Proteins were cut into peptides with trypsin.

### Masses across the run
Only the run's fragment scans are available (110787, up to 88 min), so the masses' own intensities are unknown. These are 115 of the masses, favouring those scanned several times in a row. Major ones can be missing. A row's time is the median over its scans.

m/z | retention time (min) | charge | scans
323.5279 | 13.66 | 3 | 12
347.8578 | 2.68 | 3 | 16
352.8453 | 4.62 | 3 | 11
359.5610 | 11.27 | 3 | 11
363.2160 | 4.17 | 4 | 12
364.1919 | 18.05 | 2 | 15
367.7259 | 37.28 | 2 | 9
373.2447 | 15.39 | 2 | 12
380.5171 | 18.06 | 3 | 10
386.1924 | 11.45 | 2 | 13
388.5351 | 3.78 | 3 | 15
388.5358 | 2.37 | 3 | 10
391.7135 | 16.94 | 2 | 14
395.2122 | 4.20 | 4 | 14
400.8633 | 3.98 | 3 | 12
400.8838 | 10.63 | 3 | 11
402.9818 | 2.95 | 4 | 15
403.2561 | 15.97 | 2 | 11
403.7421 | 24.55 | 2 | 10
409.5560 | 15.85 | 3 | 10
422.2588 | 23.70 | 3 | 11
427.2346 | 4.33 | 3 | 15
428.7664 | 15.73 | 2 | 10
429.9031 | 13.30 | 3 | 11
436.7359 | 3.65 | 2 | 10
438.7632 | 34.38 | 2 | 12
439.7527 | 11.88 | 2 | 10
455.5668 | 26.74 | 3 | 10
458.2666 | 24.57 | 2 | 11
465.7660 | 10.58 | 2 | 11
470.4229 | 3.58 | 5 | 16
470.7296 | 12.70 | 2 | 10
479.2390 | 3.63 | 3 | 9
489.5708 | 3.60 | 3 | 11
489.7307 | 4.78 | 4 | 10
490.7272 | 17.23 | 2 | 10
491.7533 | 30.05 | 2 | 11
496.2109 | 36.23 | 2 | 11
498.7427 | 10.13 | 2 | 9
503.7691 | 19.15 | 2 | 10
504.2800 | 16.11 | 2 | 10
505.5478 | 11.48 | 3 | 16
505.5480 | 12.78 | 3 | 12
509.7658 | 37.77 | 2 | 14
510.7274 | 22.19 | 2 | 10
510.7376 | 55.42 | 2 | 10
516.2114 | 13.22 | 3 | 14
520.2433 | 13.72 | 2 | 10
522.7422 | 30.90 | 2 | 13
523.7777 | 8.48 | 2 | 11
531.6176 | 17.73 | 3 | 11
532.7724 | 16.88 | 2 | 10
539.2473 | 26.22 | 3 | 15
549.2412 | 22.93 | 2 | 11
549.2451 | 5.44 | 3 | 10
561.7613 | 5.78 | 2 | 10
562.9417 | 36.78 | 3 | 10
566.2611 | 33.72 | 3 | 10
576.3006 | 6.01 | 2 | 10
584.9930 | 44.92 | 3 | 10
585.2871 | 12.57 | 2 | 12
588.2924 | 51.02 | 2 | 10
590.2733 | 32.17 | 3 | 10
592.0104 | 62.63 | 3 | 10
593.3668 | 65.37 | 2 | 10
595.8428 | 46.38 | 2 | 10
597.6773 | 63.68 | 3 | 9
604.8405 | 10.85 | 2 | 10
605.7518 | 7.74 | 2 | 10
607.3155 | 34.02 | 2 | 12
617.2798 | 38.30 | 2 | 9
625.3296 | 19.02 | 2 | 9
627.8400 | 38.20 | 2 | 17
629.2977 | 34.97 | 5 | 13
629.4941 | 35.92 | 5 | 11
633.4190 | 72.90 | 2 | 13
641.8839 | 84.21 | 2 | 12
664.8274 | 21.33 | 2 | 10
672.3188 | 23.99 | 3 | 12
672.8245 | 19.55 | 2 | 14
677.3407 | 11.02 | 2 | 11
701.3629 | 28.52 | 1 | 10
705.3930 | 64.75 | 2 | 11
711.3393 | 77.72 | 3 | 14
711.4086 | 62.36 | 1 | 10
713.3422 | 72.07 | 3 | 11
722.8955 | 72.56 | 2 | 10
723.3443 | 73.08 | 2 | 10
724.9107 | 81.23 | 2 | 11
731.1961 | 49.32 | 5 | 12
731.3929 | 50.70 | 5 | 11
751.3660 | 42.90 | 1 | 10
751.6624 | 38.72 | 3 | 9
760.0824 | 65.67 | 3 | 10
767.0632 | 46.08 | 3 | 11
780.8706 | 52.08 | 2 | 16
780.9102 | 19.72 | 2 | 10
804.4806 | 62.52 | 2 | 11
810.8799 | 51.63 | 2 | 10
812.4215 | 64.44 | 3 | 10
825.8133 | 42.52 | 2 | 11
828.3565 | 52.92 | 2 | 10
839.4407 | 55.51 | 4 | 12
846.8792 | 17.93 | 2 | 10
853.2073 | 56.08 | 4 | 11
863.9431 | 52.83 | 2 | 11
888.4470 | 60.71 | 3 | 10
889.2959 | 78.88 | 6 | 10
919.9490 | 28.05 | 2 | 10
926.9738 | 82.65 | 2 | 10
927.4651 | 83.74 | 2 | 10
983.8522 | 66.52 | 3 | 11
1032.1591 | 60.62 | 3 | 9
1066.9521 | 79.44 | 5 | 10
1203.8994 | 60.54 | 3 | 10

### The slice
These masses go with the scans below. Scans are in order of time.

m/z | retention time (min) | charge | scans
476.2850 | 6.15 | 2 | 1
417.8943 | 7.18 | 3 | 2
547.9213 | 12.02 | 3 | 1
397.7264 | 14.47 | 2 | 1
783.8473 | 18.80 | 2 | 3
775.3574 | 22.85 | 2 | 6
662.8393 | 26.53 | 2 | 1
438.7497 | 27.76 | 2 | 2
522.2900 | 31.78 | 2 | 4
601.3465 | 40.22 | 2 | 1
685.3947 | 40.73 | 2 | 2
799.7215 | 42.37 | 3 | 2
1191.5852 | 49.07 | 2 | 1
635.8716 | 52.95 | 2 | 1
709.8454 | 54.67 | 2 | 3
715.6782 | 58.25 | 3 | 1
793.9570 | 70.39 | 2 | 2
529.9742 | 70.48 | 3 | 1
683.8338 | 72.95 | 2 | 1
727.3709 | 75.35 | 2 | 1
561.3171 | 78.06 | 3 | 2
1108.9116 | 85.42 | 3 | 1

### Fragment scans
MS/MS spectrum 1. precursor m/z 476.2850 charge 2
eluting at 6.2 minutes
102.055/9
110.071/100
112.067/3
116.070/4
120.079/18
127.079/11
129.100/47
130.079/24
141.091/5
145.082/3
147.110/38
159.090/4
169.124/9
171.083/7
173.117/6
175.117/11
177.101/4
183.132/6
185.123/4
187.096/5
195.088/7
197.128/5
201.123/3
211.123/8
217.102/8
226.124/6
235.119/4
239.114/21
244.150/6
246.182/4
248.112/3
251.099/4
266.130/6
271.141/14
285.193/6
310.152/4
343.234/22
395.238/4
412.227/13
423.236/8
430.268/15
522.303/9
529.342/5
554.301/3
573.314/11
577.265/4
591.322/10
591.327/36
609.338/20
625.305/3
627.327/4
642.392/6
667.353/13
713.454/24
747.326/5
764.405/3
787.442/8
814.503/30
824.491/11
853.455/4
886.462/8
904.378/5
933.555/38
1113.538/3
Labelled peaks:
mz,ion
110.07,Imm-H
147.11,y1
591.33,b6-H2O
814.50,y8
713.45,y7
343.23,y3
239.11,b2
609.34,b6
430.27,y4
522.30,b5
423.24,b4
787.44,b8-H2O
211.12,a2
529.34,y5
197.13,internal-PV
310.15,b3
246.18,y2
Likeliest peptide: HTAIVSPVK - near certain, 99%

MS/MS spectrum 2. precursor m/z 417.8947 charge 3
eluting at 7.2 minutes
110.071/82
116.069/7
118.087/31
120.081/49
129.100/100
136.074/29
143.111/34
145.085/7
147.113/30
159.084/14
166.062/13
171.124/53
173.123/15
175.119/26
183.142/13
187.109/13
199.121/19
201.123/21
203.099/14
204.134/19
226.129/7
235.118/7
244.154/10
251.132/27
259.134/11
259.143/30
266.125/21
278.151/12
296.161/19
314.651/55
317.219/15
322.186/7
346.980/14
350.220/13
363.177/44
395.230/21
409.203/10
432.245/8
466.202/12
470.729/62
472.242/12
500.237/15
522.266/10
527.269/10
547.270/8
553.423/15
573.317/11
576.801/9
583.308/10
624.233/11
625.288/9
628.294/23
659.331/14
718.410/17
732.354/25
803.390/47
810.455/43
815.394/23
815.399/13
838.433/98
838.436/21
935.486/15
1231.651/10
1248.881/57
Labelled peaks:
mz,ion
110.07,Imm-H
470.73,y9(2+)
803.39,y8
147.11,y1
732.35,y7
266.13,internal-HAG
204.13,y2
317.22,y3
350.22,internal-VIH
187.11,y2-NH3
527.27,y10(2+)
576.80,y11(2+)
547.27,y5
432.25,y4
322.19,internal-IHA
Likeliest peptide: VVIHAGQDDLGK - near certain, 99%

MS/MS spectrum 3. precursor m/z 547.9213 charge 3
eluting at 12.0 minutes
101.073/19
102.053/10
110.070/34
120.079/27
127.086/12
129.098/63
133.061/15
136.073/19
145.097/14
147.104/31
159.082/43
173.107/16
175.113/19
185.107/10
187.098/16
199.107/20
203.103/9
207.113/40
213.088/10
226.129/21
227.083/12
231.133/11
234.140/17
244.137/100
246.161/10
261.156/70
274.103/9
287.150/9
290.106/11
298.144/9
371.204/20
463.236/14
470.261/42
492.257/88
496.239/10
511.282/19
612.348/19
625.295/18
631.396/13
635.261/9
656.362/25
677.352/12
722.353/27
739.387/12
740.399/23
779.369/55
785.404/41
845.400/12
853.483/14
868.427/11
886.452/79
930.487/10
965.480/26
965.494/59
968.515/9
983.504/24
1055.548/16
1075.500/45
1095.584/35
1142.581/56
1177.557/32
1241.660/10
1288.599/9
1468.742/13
Labelled peaks:
mz,ion
207.11,a2
110.07,Imm-H
1177.56,y10
722.35,y6-NH3
120.08,Imm-F
965.48,y8
739.39,y6
868.43,y7
1288.60,y11-H2O
Likeliest peptide: SFTEPDPEHEGQLR - likely, 65%

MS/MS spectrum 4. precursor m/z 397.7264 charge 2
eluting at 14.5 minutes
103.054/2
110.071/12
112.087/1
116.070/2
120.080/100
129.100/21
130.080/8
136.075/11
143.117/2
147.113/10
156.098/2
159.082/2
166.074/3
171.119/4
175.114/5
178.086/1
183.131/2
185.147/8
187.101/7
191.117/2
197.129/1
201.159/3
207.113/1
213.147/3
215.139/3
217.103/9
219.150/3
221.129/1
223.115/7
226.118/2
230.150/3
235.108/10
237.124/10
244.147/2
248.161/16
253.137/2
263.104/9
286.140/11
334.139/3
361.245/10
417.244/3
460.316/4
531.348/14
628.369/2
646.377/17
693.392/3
Labelled peaks:
mz,ion
120.08,Imm-F
646.38,y6
248.16,y2
531.35,y5
286.14,internal-DAV
235.11,a2
361.25,y3
147.11,y1
263.10,b2
460.32,y4
230.15,y2-H2O
215.14,internal-LT
334.14,b3
628.37,y6-H2O
197.13,internal-LT-H2O
Likeliest peptide: FDAVLTK picked at isotope +1 - near certain, 99%

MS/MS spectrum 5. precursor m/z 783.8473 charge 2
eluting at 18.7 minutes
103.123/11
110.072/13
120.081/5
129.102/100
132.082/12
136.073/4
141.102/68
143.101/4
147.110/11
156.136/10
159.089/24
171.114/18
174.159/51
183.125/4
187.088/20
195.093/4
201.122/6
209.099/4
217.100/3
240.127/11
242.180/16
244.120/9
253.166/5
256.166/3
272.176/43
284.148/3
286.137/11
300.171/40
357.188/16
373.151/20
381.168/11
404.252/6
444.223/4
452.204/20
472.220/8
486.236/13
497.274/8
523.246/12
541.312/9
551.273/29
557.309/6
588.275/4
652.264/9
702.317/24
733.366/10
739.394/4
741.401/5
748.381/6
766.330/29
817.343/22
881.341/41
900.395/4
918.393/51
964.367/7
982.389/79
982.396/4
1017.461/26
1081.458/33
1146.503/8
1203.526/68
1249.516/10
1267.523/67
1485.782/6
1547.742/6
Labelled peaks:
mz,ion
982.39,y8
1203.53,y11-CH4SO
1267.52,y11
918.39,y8-CH4SO
272.18,a2
881.34,y7
300.17,b2
1081.46,y9
1017.46,y9-CH4SO
159.09,Imm-W
817.34,y7-CH4SO
373.15,internal-WGE
357.19,b3
486.24,b4
286.14,internal-GEV
1249.52,y11-H2O
1146.50,y10-CH4SO
472.22,internal-WGEV
Likeliest peptide: LWGEVTENDSM(ox)NR - long shot, 30%; LWGEVTN(deam)NESM(ox)NR - long shot, 25%; LWGEVTNN(deam)ESM(ox)NR - long shot, 20%

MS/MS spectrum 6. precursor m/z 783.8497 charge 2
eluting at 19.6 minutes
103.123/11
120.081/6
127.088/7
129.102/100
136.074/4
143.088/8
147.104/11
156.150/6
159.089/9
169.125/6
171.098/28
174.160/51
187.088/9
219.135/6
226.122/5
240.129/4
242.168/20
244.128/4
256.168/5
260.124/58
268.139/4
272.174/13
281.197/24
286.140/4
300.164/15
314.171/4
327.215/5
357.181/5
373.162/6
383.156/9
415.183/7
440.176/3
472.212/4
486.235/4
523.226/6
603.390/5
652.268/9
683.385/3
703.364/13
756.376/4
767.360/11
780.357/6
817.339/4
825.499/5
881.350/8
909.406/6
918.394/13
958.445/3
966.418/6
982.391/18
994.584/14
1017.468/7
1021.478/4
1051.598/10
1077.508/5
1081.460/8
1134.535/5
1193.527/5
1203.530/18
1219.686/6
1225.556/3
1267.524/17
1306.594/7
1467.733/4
Labelled peaks:
mz,ion
1203.53,y11-CH4SO
982.39,y8
1267.52,y11
272.17,a2
918.39,y8-CH4SO
652.27,y5
881.35,y7
1081.46,y9
1017.47,y9-CH4SO
523.23,y4
486.24,b4
817.34,y7-CH4SO
Likeliest peptide: LWGEVTNN(deam)ESM(ox)NR - long shot, 30%; LWGEVTN(deam)NESM(ox)NR - long shot, 25%; LWGEVTENDSM(ox)NR - long shot, 20%

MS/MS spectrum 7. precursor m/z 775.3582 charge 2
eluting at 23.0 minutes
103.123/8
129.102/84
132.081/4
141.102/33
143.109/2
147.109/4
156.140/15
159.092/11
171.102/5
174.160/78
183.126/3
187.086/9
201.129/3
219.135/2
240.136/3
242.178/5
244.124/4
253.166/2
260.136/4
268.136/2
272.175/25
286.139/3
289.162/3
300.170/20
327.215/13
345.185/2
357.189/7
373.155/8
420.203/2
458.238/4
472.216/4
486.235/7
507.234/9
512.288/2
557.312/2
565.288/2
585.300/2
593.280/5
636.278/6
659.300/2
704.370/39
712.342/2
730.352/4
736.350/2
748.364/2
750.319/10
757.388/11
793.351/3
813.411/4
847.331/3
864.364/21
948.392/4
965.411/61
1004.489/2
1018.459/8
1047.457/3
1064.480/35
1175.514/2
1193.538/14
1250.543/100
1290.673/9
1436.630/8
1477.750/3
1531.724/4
Labelled peaks:
mz,ion
1250.54,y11
965.41,y8
1064.48,y9
272.18,a2
864.36,y7
300.17,b2
159.09,Imm-W
750.32,y6
507.23,y4
1436.63,y12
357.19,b3
486.24,b4
636.28,y5
948.39,y8-NH3
458.24,a4
472.22,internal-WGEV
286.14,internal-GEV
1047.46,y9-NH3
847.33,y7-NH3
289.16,y2
557.31,a5
420.20,y3
585.30,b5
1175.51,y10-H2O
Likeliest peptide: LWGEVTNNESMNR - near certain, 99%

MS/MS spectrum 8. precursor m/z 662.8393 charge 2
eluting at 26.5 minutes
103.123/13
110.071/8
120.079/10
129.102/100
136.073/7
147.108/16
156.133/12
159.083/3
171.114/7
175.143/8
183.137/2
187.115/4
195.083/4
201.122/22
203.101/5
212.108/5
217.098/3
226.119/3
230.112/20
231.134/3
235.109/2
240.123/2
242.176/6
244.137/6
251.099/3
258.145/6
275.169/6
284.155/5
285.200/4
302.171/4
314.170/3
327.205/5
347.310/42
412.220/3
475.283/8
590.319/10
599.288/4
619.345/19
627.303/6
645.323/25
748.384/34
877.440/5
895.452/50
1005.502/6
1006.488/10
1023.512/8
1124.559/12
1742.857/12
Labelled peaks:
mz,ion
129.10,y1-H2O
895.45,y8
748.38,y7
201.12,b2
1124.56,y10
1006.49,y9-NH3
590.32,y5
120.08,Imm-F
475.28,y4
1023.51,y9
258.15,y2-NH3
1005.50,y9-H2O
275.17,y2
877.44,y8-H2O
302.17,b3
412.22,b4-H2O
Likeliest peptide: SLTQFSADSLQK - near certain, 99%

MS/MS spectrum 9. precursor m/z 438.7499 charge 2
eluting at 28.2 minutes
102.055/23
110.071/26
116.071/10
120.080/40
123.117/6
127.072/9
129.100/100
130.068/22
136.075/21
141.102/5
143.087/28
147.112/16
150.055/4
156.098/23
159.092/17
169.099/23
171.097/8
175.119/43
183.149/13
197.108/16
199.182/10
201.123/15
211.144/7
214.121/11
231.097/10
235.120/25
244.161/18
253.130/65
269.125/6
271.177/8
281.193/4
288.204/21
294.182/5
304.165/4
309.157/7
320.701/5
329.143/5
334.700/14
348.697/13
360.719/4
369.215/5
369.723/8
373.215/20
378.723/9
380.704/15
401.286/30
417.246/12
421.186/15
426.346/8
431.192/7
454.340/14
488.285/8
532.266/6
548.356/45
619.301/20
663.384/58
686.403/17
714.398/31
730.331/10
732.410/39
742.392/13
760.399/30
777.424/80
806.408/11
Labelled peaks:
mz,ion
777.42,y6
663.38,y5
548.36,y4
175.12,y1
120.08,Imm-F
401.29,y3
760.40,y6-NH3
288.20,y2
380.70,y6-NH3(2+)
214.12,b2
271.18,y2-NH3
329.14,b3
Likeliest peptide: VNDFIIR - near certain, 98%

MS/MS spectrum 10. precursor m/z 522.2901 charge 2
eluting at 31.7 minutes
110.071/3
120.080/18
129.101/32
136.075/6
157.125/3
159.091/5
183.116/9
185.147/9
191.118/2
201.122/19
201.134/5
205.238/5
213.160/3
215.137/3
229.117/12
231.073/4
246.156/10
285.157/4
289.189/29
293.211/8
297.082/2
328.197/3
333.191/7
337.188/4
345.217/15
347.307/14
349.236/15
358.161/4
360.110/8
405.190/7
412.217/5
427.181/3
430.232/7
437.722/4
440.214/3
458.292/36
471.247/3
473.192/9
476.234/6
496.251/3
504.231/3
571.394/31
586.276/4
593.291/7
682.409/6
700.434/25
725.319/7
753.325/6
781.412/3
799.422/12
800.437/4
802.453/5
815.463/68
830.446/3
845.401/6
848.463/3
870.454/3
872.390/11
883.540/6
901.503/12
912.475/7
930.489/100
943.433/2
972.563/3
Labelled peaks:
mz,ion
930.49,y8
815.46,y7
571.39,y5
700.43,y6
201.12,a2
229.12,b2
246.16,y2
473.19,b4
912.48,y8-H2O
358.16,internal-DEL
586.28,b5
471.25,internal-DELL
213.16,internal-LV
328.20,y3-NH3
Likeliest peptide: IDDELLVAR - near certain, 99%

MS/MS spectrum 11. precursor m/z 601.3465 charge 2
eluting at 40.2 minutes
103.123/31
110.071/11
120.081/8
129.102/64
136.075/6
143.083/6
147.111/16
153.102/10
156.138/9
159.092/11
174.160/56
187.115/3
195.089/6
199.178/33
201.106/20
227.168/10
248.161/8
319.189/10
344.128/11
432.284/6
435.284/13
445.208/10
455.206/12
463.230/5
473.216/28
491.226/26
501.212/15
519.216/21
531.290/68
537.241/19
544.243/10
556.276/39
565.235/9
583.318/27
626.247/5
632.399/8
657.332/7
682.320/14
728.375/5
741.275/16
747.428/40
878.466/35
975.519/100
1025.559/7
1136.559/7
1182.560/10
Labelled peaks:
mz,ion
975.52,y9
129.10,y1-H2O
747.43,y7
878.47,y8
147.11,y1
344.13,internal-PMD
544.24,internal-PMDTV
632.40,y6
248.16,y2
657.33,internal-PMDTVI
432.28,y4
Likeliest peptide: ILPMDTVIATK - near certain, 99%

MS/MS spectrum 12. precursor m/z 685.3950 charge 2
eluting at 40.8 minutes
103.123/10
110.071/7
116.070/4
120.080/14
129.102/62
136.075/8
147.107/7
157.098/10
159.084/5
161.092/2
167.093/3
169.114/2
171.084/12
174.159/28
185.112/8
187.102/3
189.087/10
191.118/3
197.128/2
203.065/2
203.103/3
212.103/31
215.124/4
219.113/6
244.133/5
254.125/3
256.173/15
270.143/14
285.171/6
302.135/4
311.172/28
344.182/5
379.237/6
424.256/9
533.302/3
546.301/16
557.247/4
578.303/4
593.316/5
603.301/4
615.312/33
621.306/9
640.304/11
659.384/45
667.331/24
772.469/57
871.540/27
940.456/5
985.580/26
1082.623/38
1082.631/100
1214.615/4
Labelled peaks:
mz,ion
1082.63,y10
772.47,y7
659.38,y6
311.17,internal-VPN
871.54,y8
985.58,y9
546.30,y5
270.14,b3-H2O
189.09,b2
424.26,internal-PNVI
533.30,y10-NH3(2+)
161.09,a2
Likeliest peptide: STVPNVIINGISR - near certain, 98%

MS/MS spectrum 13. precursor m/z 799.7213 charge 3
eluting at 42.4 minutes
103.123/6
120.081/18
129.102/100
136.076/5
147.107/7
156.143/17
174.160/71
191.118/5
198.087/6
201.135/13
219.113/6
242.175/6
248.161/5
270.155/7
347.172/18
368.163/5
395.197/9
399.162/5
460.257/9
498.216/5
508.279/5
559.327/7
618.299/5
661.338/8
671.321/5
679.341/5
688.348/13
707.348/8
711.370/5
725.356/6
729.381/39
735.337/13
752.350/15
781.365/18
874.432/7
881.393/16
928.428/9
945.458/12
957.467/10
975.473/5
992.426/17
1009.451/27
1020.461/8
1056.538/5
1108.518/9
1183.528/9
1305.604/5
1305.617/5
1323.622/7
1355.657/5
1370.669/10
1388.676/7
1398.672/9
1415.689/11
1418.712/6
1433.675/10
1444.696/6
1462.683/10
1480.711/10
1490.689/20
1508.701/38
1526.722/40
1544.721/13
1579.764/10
Labelled peaks:
mz,ion
129.10,y1-H2O
1009.45,y8
347.17,b3
120.08,Imm-F
992.43,y8-NH3
881.39,y7
752.35,y6
688.35,y6-CH4SO
945.46,y8-CH4SO
957.47,b9-H2O
395.20,y3
460.26,b4
1108.52,y9
559.33,b5
874.43,b8
1323.62,y11
219.11,b2
508.28,y4
191.12,a2
1305.60,y11-H2O
1056.54,b10-H2O
248.16,y2
368.16,y6-NH3(2+)
975.47,b9
Likeliest peptide: FAQLVEDATVNTVQEDEIM(ox)TK - near certain, 99%

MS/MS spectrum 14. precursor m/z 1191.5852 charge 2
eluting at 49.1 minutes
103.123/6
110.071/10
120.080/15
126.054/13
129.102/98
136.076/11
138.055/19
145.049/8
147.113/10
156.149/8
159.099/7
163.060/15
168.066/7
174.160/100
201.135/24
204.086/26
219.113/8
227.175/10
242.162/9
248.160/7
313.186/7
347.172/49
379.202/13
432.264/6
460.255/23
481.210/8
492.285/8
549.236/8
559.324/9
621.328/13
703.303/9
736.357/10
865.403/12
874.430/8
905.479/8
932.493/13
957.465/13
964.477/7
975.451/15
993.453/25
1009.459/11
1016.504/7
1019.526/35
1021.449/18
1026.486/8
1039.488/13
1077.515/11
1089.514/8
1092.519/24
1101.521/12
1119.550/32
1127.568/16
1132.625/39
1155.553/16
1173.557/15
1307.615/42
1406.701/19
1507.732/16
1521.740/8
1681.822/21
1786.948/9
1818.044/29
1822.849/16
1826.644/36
Labelled peaks:
mz,ion
129.10,y1-H2O
347.17,b3
1307.62,y11
993.45,y8
1092.52,y9
460.26,b4
1507.73,y13
1822.85,y16
120.08,Imm-F
975.45,y8-H2O
957.47,b9-H2O
379.20,y3
621.33,y5
865.40,y7
736.36,y6
147.11,y1
559.32,b5
874.43,b8
219.11,b2
492.29,y4
248.16,y2
313.19,internal-AQL
432.26,a4
Likeliest peptide: FAQLVEDATVNTVQEDEIMTK picked at isotope +1 - near certain, 99%

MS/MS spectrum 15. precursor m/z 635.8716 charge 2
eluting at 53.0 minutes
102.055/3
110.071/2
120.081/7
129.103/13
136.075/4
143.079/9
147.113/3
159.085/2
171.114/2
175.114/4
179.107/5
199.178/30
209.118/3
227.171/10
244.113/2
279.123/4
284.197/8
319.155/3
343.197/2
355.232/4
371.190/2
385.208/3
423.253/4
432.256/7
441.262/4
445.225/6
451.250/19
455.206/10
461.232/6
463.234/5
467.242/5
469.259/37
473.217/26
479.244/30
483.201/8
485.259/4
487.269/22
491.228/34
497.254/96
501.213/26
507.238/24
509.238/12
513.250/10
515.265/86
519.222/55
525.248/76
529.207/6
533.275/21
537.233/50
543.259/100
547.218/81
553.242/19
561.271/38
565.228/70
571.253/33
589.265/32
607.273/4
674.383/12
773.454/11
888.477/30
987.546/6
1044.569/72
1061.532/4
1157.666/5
Labelled peaks:
mz,ion
1044.57,y10
199.18,a2
888.48,y8
674.38,y6
773.45,y7
284.20,b3
432.26,y4
987.55,y9
102.06,Imm-E
Likeliest peptide: IIGVDVIEGSLR - very likely, 90%

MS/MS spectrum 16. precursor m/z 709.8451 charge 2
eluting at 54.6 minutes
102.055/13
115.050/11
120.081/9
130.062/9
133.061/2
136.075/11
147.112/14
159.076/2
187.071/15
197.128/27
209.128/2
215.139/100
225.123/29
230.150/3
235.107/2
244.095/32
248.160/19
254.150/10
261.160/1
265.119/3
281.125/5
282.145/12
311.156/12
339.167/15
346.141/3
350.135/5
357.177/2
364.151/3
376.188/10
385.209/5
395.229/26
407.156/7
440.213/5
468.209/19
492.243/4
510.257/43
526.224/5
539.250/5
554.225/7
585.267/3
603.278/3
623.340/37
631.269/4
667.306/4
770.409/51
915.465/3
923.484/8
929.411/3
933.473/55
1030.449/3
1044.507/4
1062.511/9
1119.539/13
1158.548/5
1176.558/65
Labelled peaks:
mz,ion
215.14,a2
1176.56,y10
933.47,y7
770.41,y6
510.26,y4
623.34,y5
244.10,internal-GGE
225.12,b2-H2O
395.23,y3
468.21,b5-H2O
248.16,y2
339.17,b4-H2O
187.07,internal-GE
147.11,y1
102.06,a1
1119.54,y9
282.15,b3-H2O
115.05,internal-GG
136.08,Imm-Y
376.19,internal-FID
120.08,Imm-F
1062.51,y8
407.16,internal-GGEY
1158.55,y10-H2O
539.25,internal-YFID
350.14,internal-GEY
492.24,y4-H2O
1044.51,y8-H2O
631.27,b6-H2O
230.15,y2-H2O
915.47,y7-H2O
364.15,internal-DFT
346.14,internal-DFT-H2O
357.18,b4
159.08,internal-GE-CO
261.16,internal-FI
Likeliest peptide: ELGGEYFIDFTK - near certain, 99%

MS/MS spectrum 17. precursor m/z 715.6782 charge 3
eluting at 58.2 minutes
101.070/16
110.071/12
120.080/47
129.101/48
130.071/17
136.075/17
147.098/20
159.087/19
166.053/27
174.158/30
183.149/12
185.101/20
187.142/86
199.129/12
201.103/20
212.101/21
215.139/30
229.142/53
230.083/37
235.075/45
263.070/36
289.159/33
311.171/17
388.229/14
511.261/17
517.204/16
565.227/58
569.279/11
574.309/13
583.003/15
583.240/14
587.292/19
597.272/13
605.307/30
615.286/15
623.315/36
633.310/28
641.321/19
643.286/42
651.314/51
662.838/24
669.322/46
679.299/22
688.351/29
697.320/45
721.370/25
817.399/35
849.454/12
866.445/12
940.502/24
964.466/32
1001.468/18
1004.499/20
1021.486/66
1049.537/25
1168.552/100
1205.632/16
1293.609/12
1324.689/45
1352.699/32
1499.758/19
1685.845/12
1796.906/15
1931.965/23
Labelled peaks:
mz,ion
129.10,y1-H2O
120.08,Imm-F
1352.70,y11
605.31,y14(3+)
721.37,y5
1049.54,y8
1499.76,y12
136.08,Imm-Y
1205.63,y10
101.07,Imm-Q
1685.85,y13
849.45,y6
Likeliest peptide: DNTQWFFGVAEKPWYQK picked at isotope +1 - likely, 70%; DN(deam)TQWFFGVAEKPWYQK - long shot, 15%
A deamidated peptide is hard to tell from a heavier isotope of the unmodified one.

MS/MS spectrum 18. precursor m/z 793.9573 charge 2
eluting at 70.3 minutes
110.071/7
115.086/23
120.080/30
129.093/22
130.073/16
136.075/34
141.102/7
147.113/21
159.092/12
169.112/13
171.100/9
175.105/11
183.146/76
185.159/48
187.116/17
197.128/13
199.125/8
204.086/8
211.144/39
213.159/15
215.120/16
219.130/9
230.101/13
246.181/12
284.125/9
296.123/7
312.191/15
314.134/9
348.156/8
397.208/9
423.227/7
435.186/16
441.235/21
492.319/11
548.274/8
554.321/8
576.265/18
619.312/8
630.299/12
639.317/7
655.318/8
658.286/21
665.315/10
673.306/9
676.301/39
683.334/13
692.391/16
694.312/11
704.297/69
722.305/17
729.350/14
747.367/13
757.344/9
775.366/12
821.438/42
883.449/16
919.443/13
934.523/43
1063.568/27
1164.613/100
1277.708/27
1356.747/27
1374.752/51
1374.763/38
Labelled peaks:
mz,ion
1164.61,y10
1374.75,y12
934.52,y8
821.44,y7
120.08,Imm-F
1063.57,y9
1356.75,y12-H2O
1277.71,y11
441.24,internal-PLTE
147.11,y1
692.39,y6
312.19,internal-PLT
213.16,b2
246.18,y2
492.32,y4
554.32,internal-PLTEI
348.16,internal-AEF
Likeliest peptide: IVPLTEIEAEFVVK - near certain, 99%

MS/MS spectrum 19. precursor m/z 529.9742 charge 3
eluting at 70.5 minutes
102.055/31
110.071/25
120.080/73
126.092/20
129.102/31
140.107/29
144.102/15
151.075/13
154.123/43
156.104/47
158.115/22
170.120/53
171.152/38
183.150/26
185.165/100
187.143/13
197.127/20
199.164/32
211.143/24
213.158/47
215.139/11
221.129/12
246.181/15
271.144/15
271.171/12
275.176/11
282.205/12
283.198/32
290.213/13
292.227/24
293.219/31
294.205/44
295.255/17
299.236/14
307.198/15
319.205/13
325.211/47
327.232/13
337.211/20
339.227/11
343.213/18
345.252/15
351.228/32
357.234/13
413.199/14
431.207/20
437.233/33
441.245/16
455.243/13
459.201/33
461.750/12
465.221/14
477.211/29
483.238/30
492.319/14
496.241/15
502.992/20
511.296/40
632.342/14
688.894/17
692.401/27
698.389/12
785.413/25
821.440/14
Labelled peaks:
mz,ion
185.17,a2
120.08,Imm-F
213.16,b2
129.10,y1-H2O
102.06,Imm-E
692.40,y6
246.18,y2
345.25,y3
492.32,y4
821.44,y7
Likeliest peptide: IVPLTEIEAEFVVK picked at isotope +1 - likely, 80%

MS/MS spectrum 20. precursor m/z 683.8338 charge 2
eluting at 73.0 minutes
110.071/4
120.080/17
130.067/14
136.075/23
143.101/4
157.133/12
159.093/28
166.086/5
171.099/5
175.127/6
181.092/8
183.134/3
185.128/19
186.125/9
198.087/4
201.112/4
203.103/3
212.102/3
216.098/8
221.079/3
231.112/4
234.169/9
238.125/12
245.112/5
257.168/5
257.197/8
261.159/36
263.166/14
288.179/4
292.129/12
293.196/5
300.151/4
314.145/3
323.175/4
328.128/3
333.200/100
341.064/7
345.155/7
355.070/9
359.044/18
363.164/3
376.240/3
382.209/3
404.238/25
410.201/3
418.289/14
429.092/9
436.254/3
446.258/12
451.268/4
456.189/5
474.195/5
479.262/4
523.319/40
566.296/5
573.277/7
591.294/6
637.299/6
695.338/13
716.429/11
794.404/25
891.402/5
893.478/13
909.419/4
Labelled peaks:
mz,ion
794.40,y6
136.08,Imm-Y
120.08,Imm-F
695.34,y5
893.48,y7
573.28,b5
474.20,b4
456.19,b4-H2O
566.30,y4
451.27,y3
231.11,a2
328.13,b3-H2O
Likeliest peptide: (pyro)-QFSQVVEDLYR - near certain, 99%

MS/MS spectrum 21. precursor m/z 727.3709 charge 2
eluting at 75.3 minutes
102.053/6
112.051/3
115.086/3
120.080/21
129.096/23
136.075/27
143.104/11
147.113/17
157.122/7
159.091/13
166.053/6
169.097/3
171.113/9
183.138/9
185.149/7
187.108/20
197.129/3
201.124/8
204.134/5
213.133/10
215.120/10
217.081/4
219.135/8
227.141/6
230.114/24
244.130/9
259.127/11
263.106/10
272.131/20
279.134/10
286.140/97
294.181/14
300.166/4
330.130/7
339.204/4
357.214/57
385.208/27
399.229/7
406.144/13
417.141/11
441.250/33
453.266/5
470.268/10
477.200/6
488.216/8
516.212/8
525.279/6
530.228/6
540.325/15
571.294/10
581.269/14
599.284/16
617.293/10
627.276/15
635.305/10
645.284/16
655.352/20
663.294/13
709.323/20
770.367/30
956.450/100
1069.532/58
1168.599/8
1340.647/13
Labelled peaks:
mz,ion
956.45,y7
286.14,b3
1069.53,y8
357.21,a4
441.25,y3
770.37,y6
385.21,b4
120.08,Imm-F
147.11,y1
294.18,y2
1340.65,y11
159.09,Imm-W
417.14,internal-WDD
171.11,b2
516.21,internal-WDDV
1168.60,y9
330.13,internal-DDV
477.20,internal-DDVF
530.23,internal-IWDD
Likeliest peptide: LGDVIWDDVFFK - near certain, 99%

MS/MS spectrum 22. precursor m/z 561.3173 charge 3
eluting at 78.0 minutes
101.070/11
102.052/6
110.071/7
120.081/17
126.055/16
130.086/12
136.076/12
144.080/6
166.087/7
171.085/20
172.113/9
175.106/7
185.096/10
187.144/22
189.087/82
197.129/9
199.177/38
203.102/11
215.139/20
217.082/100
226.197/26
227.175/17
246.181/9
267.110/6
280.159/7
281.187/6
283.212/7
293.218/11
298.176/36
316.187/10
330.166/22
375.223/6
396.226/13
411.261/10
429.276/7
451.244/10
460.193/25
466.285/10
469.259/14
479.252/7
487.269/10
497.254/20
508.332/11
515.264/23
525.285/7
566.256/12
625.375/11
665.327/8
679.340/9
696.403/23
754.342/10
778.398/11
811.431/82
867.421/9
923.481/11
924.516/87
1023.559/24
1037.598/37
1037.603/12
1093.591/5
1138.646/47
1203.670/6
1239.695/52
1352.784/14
Labelled peaks:
mz,ion
217.08,b2
924.52,y8
189.09,a2
811.43,y7
1239.70,y11
1138.65,y10
1037.60,y9
298.18,internal-LTT-H2O
696.40,y6
187.14,internal-LT-CO
330.17,b3
215.14,internal-LT
227.18,internal-IL
1352.78,y12
130.09,y1-NH3
203.10,internal-TT
316.19,internal-LTT
246.18,y2
197.13,internal-LT-H2O
110.07,Imm-H
175.11,internal-TT-CO
375.22,y3
267.11,internal-HE
Likeliest peptide: SEILTTLIDALHEVK - near certain, 99%

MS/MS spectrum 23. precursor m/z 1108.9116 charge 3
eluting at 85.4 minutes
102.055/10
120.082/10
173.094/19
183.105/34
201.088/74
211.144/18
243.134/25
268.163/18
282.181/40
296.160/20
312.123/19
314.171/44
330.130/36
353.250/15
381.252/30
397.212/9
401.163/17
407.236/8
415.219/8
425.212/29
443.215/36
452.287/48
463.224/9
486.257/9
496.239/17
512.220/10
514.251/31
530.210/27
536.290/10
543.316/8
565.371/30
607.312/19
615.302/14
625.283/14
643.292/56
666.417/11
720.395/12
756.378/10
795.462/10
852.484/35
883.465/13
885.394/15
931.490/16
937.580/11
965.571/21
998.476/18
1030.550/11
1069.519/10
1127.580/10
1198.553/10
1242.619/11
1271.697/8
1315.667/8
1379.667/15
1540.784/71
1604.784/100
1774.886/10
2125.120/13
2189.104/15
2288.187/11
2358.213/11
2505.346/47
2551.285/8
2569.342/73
Labelled peaks:
mz,ion
1604.78,y13
201.09,b2
2569.34,y23
1540.78,y13-CH4SO
643.29,b6
452.29,internal-PLAVA
2505.35,y23-CH4SO
314.17,b3
282.18,internal-PLA
330.13,internal-EAE
443.22,b4
514.25,b5
565.37,internal-PLAVAI
381.25,internal-PLAV
243.13,internal-IE
296.16,b3-H2O
173.09,a2
607.31,y5
211.14,internal-IP
496.24,b5-H2O
1379.67,y11
2189.10,y19
615.30,a6
625.28,b6-H2O
883.47,y7
720.40,y6
2288.19,y20
1242.62,y10
1774.89,y15
756.38,b7
102.06,a1
1127.58,y9
397.21,internal-EGIP
486.26,a5
543.32,y5-CH4SO
1315.67,y11-CH4SO
407.24,y3
415.22,a4
Likeliest peptide: EAIEAEIPLAVAITEGIPQHDMLYIAEM(ox)LK - near certain, 99%

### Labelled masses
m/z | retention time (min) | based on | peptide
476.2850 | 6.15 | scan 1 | HTAIVSPVK
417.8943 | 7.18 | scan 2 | VVIHAGQDDLGK
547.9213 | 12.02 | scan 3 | SFTEPDPEHEGQLR (uncertain)
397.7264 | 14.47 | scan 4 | FDAVLTK picked at isotope +1
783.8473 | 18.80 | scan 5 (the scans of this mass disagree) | LWGEVTENDSM(ox)NR (only a guess)
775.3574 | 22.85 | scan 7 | LWGEVTNNESMNR
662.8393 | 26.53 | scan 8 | SLTQFSADSLQK
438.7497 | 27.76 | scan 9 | VNDFIIR
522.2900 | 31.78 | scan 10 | IDDELLVAR
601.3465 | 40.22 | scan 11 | ILPMDTVIATK
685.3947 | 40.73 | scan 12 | STVPNVIINGISR
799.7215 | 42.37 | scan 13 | FAQLVEDATVNTVQEDEIM(ox)TK
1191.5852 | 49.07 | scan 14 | FAQLVEDATVNTVQEDEIMTK picked at isotope +1
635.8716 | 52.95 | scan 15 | IIGVDVIEGSLR
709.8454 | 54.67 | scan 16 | ELGGEYFIDFTK
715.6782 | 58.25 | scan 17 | DNTQWFFGVAEKPWYQK picked at isotope +1 (uncertain)
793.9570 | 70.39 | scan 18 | IVPLTEIEAEFVVK
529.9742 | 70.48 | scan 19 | IVPLTEIEAEFVVK picked at isotope +1 (uncertain)
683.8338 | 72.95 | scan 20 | (pyro)-QFSQVVEDLYR
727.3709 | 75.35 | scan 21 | LGDVIWDDVFFK
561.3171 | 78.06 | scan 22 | SEILTTLIDALHEVK
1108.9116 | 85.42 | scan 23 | EAIEAEIPLAVAITEGIPQHDMLYIAEM(ox)LK